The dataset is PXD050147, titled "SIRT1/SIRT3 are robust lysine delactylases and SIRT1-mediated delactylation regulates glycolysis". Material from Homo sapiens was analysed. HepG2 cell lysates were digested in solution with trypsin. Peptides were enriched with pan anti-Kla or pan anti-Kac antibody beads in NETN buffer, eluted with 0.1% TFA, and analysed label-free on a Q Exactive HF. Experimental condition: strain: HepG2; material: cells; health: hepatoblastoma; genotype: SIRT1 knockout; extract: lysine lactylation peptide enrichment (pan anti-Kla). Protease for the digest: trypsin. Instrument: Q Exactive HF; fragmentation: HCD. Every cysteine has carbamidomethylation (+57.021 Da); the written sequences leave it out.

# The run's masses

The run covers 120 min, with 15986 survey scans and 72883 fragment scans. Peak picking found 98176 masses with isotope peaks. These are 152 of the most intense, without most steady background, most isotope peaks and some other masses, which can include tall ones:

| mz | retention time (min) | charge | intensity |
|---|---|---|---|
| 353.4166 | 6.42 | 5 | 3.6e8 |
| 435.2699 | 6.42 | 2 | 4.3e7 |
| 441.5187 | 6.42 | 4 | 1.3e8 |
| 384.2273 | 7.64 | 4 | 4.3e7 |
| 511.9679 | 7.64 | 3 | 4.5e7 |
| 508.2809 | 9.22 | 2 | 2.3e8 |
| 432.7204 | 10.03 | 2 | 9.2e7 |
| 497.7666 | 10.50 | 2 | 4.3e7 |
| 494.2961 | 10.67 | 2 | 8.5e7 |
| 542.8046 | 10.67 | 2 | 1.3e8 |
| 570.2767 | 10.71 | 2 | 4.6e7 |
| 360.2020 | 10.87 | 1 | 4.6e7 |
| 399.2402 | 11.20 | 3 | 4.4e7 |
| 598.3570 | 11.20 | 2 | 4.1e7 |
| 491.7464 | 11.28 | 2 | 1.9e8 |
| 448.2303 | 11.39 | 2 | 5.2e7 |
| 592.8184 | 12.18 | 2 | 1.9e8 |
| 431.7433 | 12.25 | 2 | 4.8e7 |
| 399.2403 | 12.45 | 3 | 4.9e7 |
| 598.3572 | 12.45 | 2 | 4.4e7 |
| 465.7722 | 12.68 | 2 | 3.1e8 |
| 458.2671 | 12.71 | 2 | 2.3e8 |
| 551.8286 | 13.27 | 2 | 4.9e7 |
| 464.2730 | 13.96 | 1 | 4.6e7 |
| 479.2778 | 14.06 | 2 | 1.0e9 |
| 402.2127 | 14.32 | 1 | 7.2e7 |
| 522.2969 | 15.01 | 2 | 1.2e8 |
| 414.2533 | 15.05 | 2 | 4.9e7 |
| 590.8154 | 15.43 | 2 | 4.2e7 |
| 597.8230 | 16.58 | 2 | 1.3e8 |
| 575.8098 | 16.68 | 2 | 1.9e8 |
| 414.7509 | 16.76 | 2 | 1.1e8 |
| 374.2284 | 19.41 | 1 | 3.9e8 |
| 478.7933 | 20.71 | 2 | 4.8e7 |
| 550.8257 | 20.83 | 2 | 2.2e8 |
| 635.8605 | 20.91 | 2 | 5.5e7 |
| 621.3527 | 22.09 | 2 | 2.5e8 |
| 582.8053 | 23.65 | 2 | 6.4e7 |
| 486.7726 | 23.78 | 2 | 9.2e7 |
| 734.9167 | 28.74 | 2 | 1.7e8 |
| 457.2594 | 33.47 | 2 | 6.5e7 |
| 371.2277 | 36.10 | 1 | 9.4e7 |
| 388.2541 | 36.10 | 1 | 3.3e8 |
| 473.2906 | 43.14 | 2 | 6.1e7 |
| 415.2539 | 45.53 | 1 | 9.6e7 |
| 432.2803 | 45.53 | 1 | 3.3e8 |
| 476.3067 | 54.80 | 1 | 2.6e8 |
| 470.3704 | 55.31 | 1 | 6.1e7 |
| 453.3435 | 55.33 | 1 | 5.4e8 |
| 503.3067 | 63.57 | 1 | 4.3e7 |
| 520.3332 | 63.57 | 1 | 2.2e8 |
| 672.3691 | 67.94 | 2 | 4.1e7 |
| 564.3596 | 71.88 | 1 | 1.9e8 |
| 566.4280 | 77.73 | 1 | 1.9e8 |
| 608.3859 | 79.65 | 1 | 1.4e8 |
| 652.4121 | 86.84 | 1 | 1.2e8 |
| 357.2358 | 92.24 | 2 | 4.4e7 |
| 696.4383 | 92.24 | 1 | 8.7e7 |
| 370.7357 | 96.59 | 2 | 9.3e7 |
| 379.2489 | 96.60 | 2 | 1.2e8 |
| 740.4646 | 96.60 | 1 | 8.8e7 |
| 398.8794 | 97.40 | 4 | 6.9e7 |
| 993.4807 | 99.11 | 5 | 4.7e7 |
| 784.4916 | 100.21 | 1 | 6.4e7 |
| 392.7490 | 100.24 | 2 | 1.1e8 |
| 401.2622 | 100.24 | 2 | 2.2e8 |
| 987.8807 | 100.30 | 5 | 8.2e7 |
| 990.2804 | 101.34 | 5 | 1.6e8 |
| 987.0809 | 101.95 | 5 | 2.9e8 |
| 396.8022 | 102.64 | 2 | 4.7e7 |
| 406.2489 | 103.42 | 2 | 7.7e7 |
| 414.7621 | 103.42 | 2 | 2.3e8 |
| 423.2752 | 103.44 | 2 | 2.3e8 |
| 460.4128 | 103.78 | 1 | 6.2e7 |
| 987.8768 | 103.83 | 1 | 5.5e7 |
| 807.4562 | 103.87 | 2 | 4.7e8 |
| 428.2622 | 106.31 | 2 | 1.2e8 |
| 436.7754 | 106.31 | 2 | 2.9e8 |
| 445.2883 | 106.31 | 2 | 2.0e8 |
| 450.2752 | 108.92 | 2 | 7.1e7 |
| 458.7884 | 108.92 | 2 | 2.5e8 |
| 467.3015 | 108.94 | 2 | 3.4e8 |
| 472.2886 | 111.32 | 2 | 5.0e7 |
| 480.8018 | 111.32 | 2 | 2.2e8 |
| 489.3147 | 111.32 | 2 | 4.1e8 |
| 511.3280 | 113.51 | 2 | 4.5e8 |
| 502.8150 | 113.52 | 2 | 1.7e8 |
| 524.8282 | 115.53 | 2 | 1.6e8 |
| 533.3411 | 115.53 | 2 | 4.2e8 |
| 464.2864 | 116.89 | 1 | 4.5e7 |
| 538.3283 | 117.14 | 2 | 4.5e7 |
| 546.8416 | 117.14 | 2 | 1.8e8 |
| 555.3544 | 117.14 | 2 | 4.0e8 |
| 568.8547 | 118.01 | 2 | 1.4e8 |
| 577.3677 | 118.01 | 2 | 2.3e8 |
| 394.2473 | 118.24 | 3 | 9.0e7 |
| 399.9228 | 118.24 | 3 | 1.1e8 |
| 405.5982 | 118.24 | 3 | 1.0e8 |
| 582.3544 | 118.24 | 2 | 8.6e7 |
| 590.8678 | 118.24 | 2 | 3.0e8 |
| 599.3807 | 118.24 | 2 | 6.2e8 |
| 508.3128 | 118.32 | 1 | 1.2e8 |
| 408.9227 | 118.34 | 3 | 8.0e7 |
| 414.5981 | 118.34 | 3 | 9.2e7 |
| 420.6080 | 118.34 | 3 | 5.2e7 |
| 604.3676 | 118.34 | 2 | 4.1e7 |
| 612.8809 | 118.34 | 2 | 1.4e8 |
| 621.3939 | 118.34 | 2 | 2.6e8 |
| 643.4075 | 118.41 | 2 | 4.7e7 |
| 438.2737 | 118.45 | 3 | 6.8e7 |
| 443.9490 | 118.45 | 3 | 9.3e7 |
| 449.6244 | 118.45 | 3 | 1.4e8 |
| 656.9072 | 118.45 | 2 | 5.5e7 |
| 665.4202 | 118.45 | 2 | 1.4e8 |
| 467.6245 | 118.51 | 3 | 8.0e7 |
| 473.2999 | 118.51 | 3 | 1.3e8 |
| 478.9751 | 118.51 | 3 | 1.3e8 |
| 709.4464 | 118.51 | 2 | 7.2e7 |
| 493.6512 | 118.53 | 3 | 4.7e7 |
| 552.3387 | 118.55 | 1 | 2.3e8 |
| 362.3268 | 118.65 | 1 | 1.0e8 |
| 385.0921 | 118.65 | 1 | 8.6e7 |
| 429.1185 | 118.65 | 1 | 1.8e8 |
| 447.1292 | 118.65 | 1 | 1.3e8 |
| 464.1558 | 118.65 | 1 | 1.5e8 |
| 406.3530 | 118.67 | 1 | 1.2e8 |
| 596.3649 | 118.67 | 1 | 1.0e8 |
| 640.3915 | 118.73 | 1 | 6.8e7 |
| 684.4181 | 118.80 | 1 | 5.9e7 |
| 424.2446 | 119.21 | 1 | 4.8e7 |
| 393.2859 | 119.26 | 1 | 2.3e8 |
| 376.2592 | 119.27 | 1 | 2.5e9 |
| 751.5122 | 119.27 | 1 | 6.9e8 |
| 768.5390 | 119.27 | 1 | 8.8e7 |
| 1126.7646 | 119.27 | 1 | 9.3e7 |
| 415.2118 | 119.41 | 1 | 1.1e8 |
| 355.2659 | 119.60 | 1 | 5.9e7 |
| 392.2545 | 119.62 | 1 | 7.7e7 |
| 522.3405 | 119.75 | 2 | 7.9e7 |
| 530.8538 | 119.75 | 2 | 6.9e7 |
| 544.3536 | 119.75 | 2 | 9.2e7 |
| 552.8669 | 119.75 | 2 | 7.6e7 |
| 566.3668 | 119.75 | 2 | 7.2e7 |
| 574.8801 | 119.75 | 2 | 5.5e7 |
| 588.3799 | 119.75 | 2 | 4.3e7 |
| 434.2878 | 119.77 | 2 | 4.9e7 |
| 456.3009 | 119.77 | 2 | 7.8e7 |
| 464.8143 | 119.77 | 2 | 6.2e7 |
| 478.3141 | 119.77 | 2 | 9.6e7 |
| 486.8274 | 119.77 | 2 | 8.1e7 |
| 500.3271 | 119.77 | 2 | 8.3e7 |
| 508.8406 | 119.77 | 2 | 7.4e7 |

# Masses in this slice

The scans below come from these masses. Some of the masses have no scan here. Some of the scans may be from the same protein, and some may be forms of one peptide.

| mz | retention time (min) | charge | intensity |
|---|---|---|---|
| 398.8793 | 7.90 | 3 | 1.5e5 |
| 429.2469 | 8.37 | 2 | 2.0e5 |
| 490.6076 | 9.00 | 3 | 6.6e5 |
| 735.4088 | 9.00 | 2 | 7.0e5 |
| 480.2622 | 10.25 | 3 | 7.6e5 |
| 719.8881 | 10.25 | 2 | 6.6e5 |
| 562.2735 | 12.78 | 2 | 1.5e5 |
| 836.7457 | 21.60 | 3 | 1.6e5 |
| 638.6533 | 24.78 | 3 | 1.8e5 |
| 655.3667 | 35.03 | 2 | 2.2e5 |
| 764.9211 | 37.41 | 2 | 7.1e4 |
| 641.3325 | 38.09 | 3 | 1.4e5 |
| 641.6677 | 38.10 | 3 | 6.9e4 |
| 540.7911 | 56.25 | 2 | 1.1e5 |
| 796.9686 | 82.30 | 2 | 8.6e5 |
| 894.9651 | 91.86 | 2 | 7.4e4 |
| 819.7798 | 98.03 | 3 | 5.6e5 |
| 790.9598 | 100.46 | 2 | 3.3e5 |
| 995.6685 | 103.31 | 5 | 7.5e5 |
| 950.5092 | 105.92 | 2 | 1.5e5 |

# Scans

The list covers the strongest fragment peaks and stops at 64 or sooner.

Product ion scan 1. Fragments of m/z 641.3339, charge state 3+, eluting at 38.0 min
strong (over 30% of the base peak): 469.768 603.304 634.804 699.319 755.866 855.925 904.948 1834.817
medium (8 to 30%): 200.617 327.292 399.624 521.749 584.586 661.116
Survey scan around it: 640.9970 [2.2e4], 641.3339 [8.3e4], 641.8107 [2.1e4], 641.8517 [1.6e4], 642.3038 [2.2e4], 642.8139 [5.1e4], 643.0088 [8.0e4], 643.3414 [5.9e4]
Interpretation: IPK(+72.02)LEPEEQNRPNER picked at isotope +1
Certainty: 0.40
From: Histone-lysine N-methyltransferase NSD3 (NSD3, Q9BZ95), if the peptide is right
Matched peaks:
y8 2+: 521.749
y14 3+: 603.304
y10 2+: 634.804
y11 2+: 699.319
y12 2+: 755.866
y13 2+: 855.925

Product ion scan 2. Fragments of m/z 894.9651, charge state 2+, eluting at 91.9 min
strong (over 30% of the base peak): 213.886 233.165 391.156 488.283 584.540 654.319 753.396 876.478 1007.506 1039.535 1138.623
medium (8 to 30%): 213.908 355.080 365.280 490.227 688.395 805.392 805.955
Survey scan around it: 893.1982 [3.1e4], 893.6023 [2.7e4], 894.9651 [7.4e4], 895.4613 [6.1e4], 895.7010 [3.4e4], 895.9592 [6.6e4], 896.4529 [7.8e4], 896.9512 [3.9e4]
Interpretation: FIDQFVYSTK(+72.02)GIGNK
Certainty: 0.40
From: Histone-lysine N-methyltransferase NSD3 (NSD3, Q9BZ95), if the peptide is right
Matched peaks:
a2: 233.165
y5: 488.283
int. DQFV: 490.227
y6: 688.395
y8: 876.478
y9: 1039.535
y10: 1138.623

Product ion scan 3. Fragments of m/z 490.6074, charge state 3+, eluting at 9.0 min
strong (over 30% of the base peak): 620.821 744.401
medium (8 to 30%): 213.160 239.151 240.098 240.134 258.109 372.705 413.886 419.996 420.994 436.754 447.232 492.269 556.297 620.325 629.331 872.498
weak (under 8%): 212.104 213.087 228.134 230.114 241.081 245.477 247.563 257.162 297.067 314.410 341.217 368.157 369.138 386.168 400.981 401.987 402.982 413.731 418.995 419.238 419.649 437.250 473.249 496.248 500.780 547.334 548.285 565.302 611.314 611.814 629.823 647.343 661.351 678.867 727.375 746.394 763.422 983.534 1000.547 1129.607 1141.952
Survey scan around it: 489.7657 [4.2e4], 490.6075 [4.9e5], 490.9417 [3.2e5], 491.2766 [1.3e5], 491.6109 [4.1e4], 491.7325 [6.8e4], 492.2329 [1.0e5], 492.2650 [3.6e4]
Interpretation: LVQEQKPK(+72.02)GSQR
Certainty: 0.75
From: Sister chromatid cohesion protein PDS5 homolog B (PDS5B, Q9NTI5), if the peptide is right
Matched peaks:
b2: 213.160
int. VQ: 228.134
int. QE-CO: 230.114
int. QE-H2O: 240.098
int. QK: 257.162
int. QE: 258.109
b3: 341.217
int. QEQ-H2O: 368.157
y6 2+: 372.705
int. QEQ: 386.168
y7 2+: 436.754
y4: 447.232
y8-NH3 2+: 492.269
y8 2+: 500.780
y9-H2O 2+: 556.297
y9 2+: 565.302
y10-H2O 2+: 620.325
y10-NH3 2+: 620.821
y10 2+: 629.331
y5: 647.343
y11 2+: 678.867
y6-NH3: 727.375
y6: 744.401
y7: 872.498
y8-NH3: 983.534
y8: 1000.547
y9: 1129.607

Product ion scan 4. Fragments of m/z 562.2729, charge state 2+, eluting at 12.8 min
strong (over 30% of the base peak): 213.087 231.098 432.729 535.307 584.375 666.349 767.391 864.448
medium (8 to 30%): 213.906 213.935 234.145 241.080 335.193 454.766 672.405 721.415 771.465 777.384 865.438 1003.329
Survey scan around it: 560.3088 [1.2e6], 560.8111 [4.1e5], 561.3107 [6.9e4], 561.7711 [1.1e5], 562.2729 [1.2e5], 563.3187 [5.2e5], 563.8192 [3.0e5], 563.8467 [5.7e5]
Interpretation: EEPTMK(+72.02)TSK picked at isotope +1
Certainty: 0.90
From: Sister chromatid cohesion protein PDS5 homolog B (PDS5B, Q9NTI5)
Matched peaks:
a2: 231.098
y2: 234.145
b2-H2O: 241.080
y3: 335.193
y7 2+: 432.729
y4: 535.307
y5: 666.349
y6: 767.391
y7: 864.448

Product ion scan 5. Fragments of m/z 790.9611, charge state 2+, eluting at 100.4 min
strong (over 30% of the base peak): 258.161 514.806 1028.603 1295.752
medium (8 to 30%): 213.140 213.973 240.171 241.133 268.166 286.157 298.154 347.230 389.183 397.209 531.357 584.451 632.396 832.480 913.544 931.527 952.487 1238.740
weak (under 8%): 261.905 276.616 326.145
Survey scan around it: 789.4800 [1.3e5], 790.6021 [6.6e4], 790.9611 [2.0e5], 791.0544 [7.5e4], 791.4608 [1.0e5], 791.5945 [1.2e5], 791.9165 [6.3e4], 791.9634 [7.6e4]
Interpretation: WVGPLPVEATLAK(+72.02)K
Certainty: 0.75
Close rivals: WVGPLPVEATLAKK(+72.02), probability 0.15
The site of the modification is ambiguous.
From: Peptidylprolyl isomerase domain and WD repeat-containing protein 1 (PPWD1, Q96BP3)
Matched peaks for the first candidate:
a2: 258.161
int. GPL: 268.166
b2: 286.157
y2: 347.230
int. PVEA: 397.209
y9 2+: 514.806
y4: 531.357
y5: 632.396
y7: 832.480
y8-H2O: 913.544
y9: 1028.603
y11: 1238.740
y12: 1295.752

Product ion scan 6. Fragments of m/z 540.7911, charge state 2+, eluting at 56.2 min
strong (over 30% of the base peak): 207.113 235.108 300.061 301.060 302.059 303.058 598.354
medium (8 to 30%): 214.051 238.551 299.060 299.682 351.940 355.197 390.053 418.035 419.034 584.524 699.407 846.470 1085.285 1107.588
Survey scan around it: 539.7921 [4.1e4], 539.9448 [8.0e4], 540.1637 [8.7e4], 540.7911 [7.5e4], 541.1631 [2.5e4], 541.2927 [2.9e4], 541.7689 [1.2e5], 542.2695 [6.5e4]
Interpretation: SFFTPGK(+72.02)PK
Certainty: 0.35
Close rivals: SFFTPGKPK(+72.02), probability 0.05
The site of the modification is ambiguous.
From: Sister chromatid cohesion protein PDS5 homolog B (PDS5B, Q9NTI5), if the peptide is right
Matched peaks for the first candidate:
a2: 207.113
b2: 235.108
y5 2+: 299.682
int. PGK(+72.02): 355.197
y5: 598.354
y6: 699.407
y7: 846.470

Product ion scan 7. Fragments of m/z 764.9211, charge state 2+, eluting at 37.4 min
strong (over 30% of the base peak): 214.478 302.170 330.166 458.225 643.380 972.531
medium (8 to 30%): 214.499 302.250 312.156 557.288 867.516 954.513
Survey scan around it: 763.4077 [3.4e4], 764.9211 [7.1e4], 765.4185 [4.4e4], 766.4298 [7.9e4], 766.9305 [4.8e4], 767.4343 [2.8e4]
Interpretation: K(+72.02)EQVETVPQATVK
Certainty: 0.40
From: Histone-lysine N-methyltransferase NSD3 (NSD3, Q9BZ95), if the peptide is right
Matched peaks:
a2: 302.170
b2-H2O: 312.156
b2: 330.166
b3: 458.225
b4: 557.288
y6: 643.380
y9-H2O: 954.513
y9: 972.531

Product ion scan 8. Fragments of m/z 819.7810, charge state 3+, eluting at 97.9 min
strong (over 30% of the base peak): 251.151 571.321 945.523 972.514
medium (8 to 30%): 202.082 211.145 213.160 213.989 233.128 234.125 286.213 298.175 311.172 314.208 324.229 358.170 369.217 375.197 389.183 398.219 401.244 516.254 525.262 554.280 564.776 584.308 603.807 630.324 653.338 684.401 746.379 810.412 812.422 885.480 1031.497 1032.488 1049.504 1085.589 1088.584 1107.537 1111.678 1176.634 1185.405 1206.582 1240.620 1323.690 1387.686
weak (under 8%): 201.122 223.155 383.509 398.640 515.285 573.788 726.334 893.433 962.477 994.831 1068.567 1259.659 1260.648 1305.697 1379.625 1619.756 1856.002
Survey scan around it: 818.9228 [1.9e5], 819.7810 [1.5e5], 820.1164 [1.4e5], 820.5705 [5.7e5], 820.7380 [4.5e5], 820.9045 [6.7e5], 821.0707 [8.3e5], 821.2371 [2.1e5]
Interpretation: K(+72.02)LSNSSSSVSPLILSSNLPVNNK
Certainty: 0.90
From: Ashwin (C2orf49, Q9BVC5)
Matched peaks:
b3 2+: 201.122
int. SN: 202.082
int. PL: 211.145
a2: 286.213
int. SPL: 298.175
int. PVN: 311.172
b2: 314.208
int. PLI: 324.229
y3-NH3: 358.170
y3: 375.197
b3: 401.244
b4: 515.285
b10-H2O 2+: 516.254
b10 2+: 525.262
b11-H2O 2+: 564.776
y5: 571.321
b11 2+: 573.788
b5-H2O: 584.308
b12 2+: 630.324
y6: 684.401
y8: 885.480
b9: 962.477
y9: 972.514
b10-H2O: 1031.497
b10-NH3: 1032.488
b10: 1049.504
y10-NH3: 1068.567
y10: 1085.589
b12: 1259.659
y18: 1856.002

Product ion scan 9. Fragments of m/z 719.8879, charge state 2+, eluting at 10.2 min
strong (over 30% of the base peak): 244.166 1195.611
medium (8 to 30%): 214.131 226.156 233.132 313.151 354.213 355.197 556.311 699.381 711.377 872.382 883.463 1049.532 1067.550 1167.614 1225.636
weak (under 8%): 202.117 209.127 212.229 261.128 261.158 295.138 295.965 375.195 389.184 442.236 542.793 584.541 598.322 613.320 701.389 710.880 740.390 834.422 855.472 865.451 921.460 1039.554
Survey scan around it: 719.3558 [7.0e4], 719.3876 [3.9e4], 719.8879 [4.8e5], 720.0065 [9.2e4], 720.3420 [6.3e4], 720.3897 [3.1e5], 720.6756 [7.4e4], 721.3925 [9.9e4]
Interpretation: GRPSK(+72.02)TPSPSQPK
Certainty: 0.75
From: Sister chromatid cohesion protein PDS5 homolog B (PDS5B, Q9NTI5), if the peptide is right
Matched peaks:
b2: 214.131
y2-H2O: 226.156
y2: 244.166
int. PSQ-H2O: 295.138
int. PSQ: 313.151
y3-H2O: 354.213
y3-NH3: 355.197
b8 2+: 442.236
y5: 556.311
y11 2+: 613.320
b6: 699.381
precursor-H2O 2+: 710.880
precursor-NH3 2+: 711.377
y7: 740.390
a8: 855.472
b8-H2O: 865.451
b8: 883.463
a10: 1039.554
b10-H2O: 1049.532
b10: 1067.550
a11: 1167.614
b11: 1195.611
y11: 1225.636

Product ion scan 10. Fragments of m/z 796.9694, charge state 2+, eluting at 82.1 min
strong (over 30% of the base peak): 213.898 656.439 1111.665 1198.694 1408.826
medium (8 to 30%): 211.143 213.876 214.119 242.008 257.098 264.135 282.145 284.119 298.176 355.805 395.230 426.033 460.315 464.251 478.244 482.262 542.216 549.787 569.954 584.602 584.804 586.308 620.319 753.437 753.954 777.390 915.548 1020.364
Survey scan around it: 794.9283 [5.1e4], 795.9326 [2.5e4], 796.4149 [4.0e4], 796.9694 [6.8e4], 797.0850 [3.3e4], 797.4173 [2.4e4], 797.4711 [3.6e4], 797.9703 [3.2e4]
Interpretation: SPPLSPVGTTPVK(+72.02)LK
Certainty: 0.80
Close rivals: SPPLSPVGTTPVKLK(+72.02), probability 0.05
The site of the modification is ambiguous.
From: Ashwin (C2orf49, Q9BVC5)
Matched peaks for the first candidate:
int. PL: 211.143
b3-H2O: 264.135
b3: 282.145
int. PLS: 298.176
b4: 395.230
y3: 460.315
b5-H2O: 464.251
b5: 482.262
y5: 656.439
y14 2+: 753.437
y8: 915.548
y10: 1111.665
y11: 1198.694
y13: 1408.826

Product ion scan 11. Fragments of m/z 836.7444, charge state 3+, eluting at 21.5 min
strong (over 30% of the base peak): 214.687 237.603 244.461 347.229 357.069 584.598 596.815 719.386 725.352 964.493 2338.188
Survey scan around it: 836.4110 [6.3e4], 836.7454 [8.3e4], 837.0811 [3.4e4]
Interpretation: NEKPTQSVSSPEATSGSTGSVEK(+72.02)K picked at isotope +1
Certainty: 0.30
Close rivals: NEKPTQSVSSPEATSGSTGSVEKK(+72.02) picked at isotope +1, probability 0.10
The site of the modification is ambiguous.
From: Histone-lysine N-methyltransferase NSD3 (NSD3, Q9BZ95), if the peptide is right
Matched peaks for the first candidate:
y2: 347.229
y6: 719.386
y14 2+: 725.352
y9: 964.493

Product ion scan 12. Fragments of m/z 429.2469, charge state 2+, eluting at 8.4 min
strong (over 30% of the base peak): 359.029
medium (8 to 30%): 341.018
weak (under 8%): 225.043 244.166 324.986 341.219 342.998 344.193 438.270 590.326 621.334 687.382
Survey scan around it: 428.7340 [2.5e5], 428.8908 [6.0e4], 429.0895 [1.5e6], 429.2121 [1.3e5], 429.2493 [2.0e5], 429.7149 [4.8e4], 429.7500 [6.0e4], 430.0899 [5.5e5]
Interpretation: AVPSQK(+72.02)R
Certainty: 0.35
From: Protein S100-A11 (S100A11, P31949), if the peptide is right
Matched peaks:
y5 2+: 344.193
y4: 590.326
y5: 687.382

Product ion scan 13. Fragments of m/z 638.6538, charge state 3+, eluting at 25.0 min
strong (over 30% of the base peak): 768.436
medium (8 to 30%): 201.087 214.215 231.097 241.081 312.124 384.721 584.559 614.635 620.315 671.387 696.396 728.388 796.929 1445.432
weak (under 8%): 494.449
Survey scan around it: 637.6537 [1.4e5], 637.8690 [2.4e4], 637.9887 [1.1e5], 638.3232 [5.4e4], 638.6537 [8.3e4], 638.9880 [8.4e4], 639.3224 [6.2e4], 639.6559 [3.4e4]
Interpretation: EEAEAM(+15.99)NNLKPPQAK(+72.02)R
Certainty: 0.35
From: Ashwin (C2orf49, Q9BVC5), if the peptide is right
Matched peaks:
int. EA: 201.087
a2: 231.097
b2-H2O: 241.081
b3-H2O: 312.124
y6 2+: 384.721
y5: 671.387
y12-CH4SO 2+: 696.396
y12 2+: 728.388
y6: 768.436

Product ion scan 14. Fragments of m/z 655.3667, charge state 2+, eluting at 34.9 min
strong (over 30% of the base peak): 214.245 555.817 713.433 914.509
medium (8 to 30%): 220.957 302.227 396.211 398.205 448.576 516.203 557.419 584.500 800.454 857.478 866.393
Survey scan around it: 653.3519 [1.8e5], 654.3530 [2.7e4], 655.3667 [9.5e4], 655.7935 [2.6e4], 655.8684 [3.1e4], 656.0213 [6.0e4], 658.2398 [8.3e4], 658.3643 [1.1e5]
Interpretation: AGAPVGGSPGLAK(+72.02)R
Certainty: 0.35
From: Helicase SRCAP (SRCAP, Q6ZRS2), if the peptide is right
Matched peaks:
int. PVGGS: 398.205
y11 2+: 555.817
y6: 713.433
y7: 800.454
y8: 857.478
y9: 914.509

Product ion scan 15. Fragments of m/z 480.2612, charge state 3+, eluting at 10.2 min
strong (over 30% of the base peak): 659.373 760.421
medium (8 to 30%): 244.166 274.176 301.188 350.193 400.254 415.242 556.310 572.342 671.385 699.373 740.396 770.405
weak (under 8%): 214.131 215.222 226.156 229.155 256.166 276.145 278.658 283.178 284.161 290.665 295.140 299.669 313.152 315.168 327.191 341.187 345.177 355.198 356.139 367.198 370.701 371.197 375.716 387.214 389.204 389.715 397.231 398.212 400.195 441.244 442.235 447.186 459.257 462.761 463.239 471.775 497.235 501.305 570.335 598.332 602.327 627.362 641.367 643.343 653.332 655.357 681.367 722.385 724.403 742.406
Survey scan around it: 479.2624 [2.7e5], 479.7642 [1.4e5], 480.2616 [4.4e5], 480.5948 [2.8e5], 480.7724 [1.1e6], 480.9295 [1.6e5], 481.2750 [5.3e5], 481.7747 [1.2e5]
Interpretation: GRPSK(+72.02)TPSPSQPK
Certainty: 0.75
From: Sister chromatid cohesion protein PDS5 homolog B (PDS5B, Q9NTI5), if the peptide is right
Matched peaks:
b2: 214.131
y2-H2O: 226.156
y2: 244.166
y5 2+: 278.658
b5-H2O 2+: 290.665
int. PSQ-H2O: 295.140
b5 2+: 299.669
int. PSQ: 313.152
b6-H2O 2+: 341.187
b6 2+: 350.193
y3-NH3: 355.198
y7 2+: 370.701
int. SK(+72.02)T: 389.204
b7-H2O 2+: 389.715
b4: 398.212
y4-H2O: 441.244
b8 2+: 442.235
y4: 459.257
int. PSPSQ: 497.235
y5: 556.310
a5: 570.335
b5: 598.332
y6: 643.343
a6: 671.385
b6-H2O: 681.367
b6: 699.373
y7-H2O: 722.385
y7: 740.396

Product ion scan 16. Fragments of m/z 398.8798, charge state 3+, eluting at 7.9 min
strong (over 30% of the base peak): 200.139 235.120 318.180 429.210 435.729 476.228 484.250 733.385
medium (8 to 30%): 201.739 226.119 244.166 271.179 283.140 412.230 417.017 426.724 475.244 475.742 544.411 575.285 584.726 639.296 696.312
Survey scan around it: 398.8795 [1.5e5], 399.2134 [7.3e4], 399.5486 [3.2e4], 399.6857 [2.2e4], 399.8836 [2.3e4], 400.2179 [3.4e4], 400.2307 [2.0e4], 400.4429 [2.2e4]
Interpretation: NLPHSK(+72.02)QGNK
Certainty: 0.40
From: Target of EGR1 protein 1 (TOE1, Q96GM8), if the peptide is right
Matched peaks:
a2: 200.139
int. PH: 235.120
y3: 318.180
y7-H2O 2+: 426.724
y4-NH3: 429.210
y7 2+: 435.729
y8-H2O 2+: 475.244
y8-NH3 2+: 475.742
y8 2+: 484.250
y6: 733.385

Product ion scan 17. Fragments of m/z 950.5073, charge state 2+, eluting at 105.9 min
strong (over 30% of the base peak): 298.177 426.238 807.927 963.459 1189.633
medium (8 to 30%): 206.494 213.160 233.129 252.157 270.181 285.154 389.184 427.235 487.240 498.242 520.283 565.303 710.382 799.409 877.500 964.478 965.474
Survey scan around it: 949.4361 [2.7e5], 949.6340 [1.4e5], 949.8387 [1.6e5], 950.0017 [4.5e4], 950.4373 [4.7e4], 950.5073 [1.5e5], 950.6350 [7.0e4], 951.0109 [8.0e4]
Interpretation: LGNPK(+72.02)QPTNPFLEMIK picked at isotope +1
Certainty: 0.40
From: Sister chromatid cohesion protein PDS5 homolog B (PDS5B, Q9NTI5), if the peptide is right
Matched peaks:
int. PK(+72.02)-CO: 270.181
b3: 285.154
int. PK(+72.02): 298.177
int. PK(+72.02)Q: 426.238
y4: 520.283
b5-NH3: 565.303
b6: 710.382
y13-NH3 2+: 799.409
y13 2+: 807.927
y7: 877.500
y10: 1189.633

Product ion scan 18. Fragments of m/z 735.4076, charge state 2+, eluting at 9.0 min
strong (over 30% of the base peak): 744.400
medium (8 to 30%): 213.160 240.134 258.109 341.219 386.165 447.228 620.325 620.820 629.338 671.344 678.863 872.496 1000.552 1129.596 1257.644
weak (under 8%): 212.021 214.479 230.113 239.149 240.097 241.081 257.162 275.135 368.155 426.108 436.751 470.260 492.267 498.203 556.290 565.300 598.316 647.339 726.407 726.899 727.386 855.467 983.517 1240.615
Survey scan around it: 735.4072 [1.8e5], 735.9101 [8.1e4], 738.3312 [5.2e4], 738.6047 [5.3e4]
Interpretation: LVQEQKPK(+72.02)GSQR
Certainty: 0.75
From: Sister chromatid cohesion protein PDS5 homolog B (PDS5B, Q9NTI5), if the peptide is right
Matched peaks:
b2: 213.160
int. QE-CO: 230.113
int. QE-H2O: 240.097
int. QK: 257.162
int. QE: 258.109
b3: 341.219
int. QEQ-H2O: 368.155
int. QEQ: 386.165
y7 2+: 436.751
y4: 447.228
b4: 470.260
y8-NH3 2+: 492.267
y9-H2O 2+: 556.290
y9 2+: 565.300
b5: 598.316
y10-H2O 2+: 620.325
y10-NH3 2+: 620.820
y10 2+: 629.338
y5: 647.339
y11 2+: 678.863
b6: 726.407
precursor-NH3 2+: 726.899
y6: 744.400
y7-NH3: 855.467
y7: 872.496
y8-NH3: 983.517
y8: 1000.552
y9: 1129.596
y10-NH3: 1240.615
y10: 1257.644

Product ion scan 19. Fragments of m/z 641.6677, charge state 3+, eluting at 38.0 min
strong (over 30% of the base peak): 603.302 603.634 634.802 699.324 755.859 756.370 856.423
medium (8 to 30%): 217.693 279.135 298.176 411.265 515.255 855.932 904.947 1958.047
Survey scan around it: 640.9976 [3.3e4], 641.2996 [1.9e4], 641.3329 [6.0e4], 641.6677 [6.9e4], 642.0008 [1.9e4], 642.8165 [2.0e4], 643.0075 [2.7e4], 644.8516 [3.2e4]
Interpretation: IPK(+72.02)LEPEEQNRPNER picked at isotope +2
Certainty: 0.40
From: Histone-lysine N-methyltransferase NSD3 (NSD3, Q9BZ95), if the peptide is right
Matched peaks:
b3: 411.265
y4: 515.255
y14 3+: 603.302
y14 3+ 13C: 603.634
y10 2+: 634.802
y11 2+: 699.324
y12 2+: 755.859
y13 2+: 855.932

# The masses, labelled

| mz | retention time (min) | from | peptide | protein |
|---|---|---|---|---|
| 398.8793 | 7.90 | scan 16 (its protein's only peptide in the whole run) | NLPHSK(+72.02)QGNK (only a guess) | TOE1, if the peptide is right (rests on one peptide) |
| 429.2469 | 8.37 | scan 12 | AVPSQK(+72.02)R (only a guess) | S100A11, if the peptide is right |
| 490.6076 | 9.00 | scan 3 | LVQEQKPK(+72.02)GSQR (uncertain) | PDS5B, if the peptide is right |
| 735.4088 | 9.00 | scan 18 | LVQEQKPK(+72.02)GSQR (uncertain) | PDS5B, if the peptide is right |
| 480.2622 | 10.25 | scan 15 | GRPSK(+72.02)TPSPSQPK (uncertain) | PDS5B, if the peptide is right |
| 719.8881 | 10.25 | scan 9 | GRPSK(+72.02)TPSPSQPK (uncertain) | PDS5B, if the peptide is right |
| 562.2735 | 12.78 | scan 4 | EEPTMK(+72.02)TSK picked at isotope +1 | PDS5B |
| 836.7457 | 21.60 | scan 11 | NEKPTQSVSSPEATSGSTGSVEK(+72.02)K picked at isotope +1 (only a guess) | NSD3, if the peptide is right |
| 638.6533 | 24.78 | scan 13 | EEAEAM(+15.99)NNLKPPQAK(+72.02)R (only a guess) | C2orf49, if the peptide is right |
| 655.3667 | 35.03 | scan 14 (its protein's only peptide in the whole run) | AGAPVGGSPGLAK(+72.02)R (only a guess) | SRCAP, if the peptide is right (rests on one peptide) |
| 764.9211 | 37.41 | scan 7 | K(+72.02)EQVETVPQATVK (only a guess) | NSD3, if the peptide is right |
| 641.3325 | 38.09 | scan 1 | IPK(+72.02)LEPEEQNRPNER picked at isotope +1 (only a guess) | NSD3, if the peptide is right |
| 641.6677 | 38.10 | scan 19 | IPK(+72.02)LEPEEQNRPNER picked at isotope +2 (only a guess) | NSD3, if the peptide is right |
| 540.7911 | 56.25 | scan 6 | SFFTPGK(+72.02)PK (only a guess) | PDS5B, if the peptide is right |
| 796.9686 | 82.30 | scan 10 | SPPLSPVGTTPVK(+72.02)LK (site uncertain) | C2orf49 |
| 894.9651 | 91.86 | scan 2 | FIDQFVYSTK(+72.02)GIGNK (only a guess) | NSD3, if the peptide is right |
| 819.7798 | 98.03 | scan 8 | K(+72.02)LSNSSSSVSPLILSSNLPVNNK | C2orf49 |
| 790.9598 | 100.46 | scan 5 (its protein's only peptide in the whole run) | WVGPLPVEATLAK(+72.02)K (site uncertain) | PPWD1 (rests on one peptide) |
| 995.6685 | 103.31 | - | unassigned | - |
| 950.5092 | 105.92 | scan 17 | LGNPK(+72.02)QPTNPFLEMIK picked at isotope +1 (only a guess) | PDS5B, if the peptide is right |

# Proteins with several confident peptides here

- Scans 8 and 10: 2 peptides of Ashwin (C2orf49, Q9BVC5). These scans cover residues 141-163 and 189-203 of its 232 residues. Scan 13 may belong here too.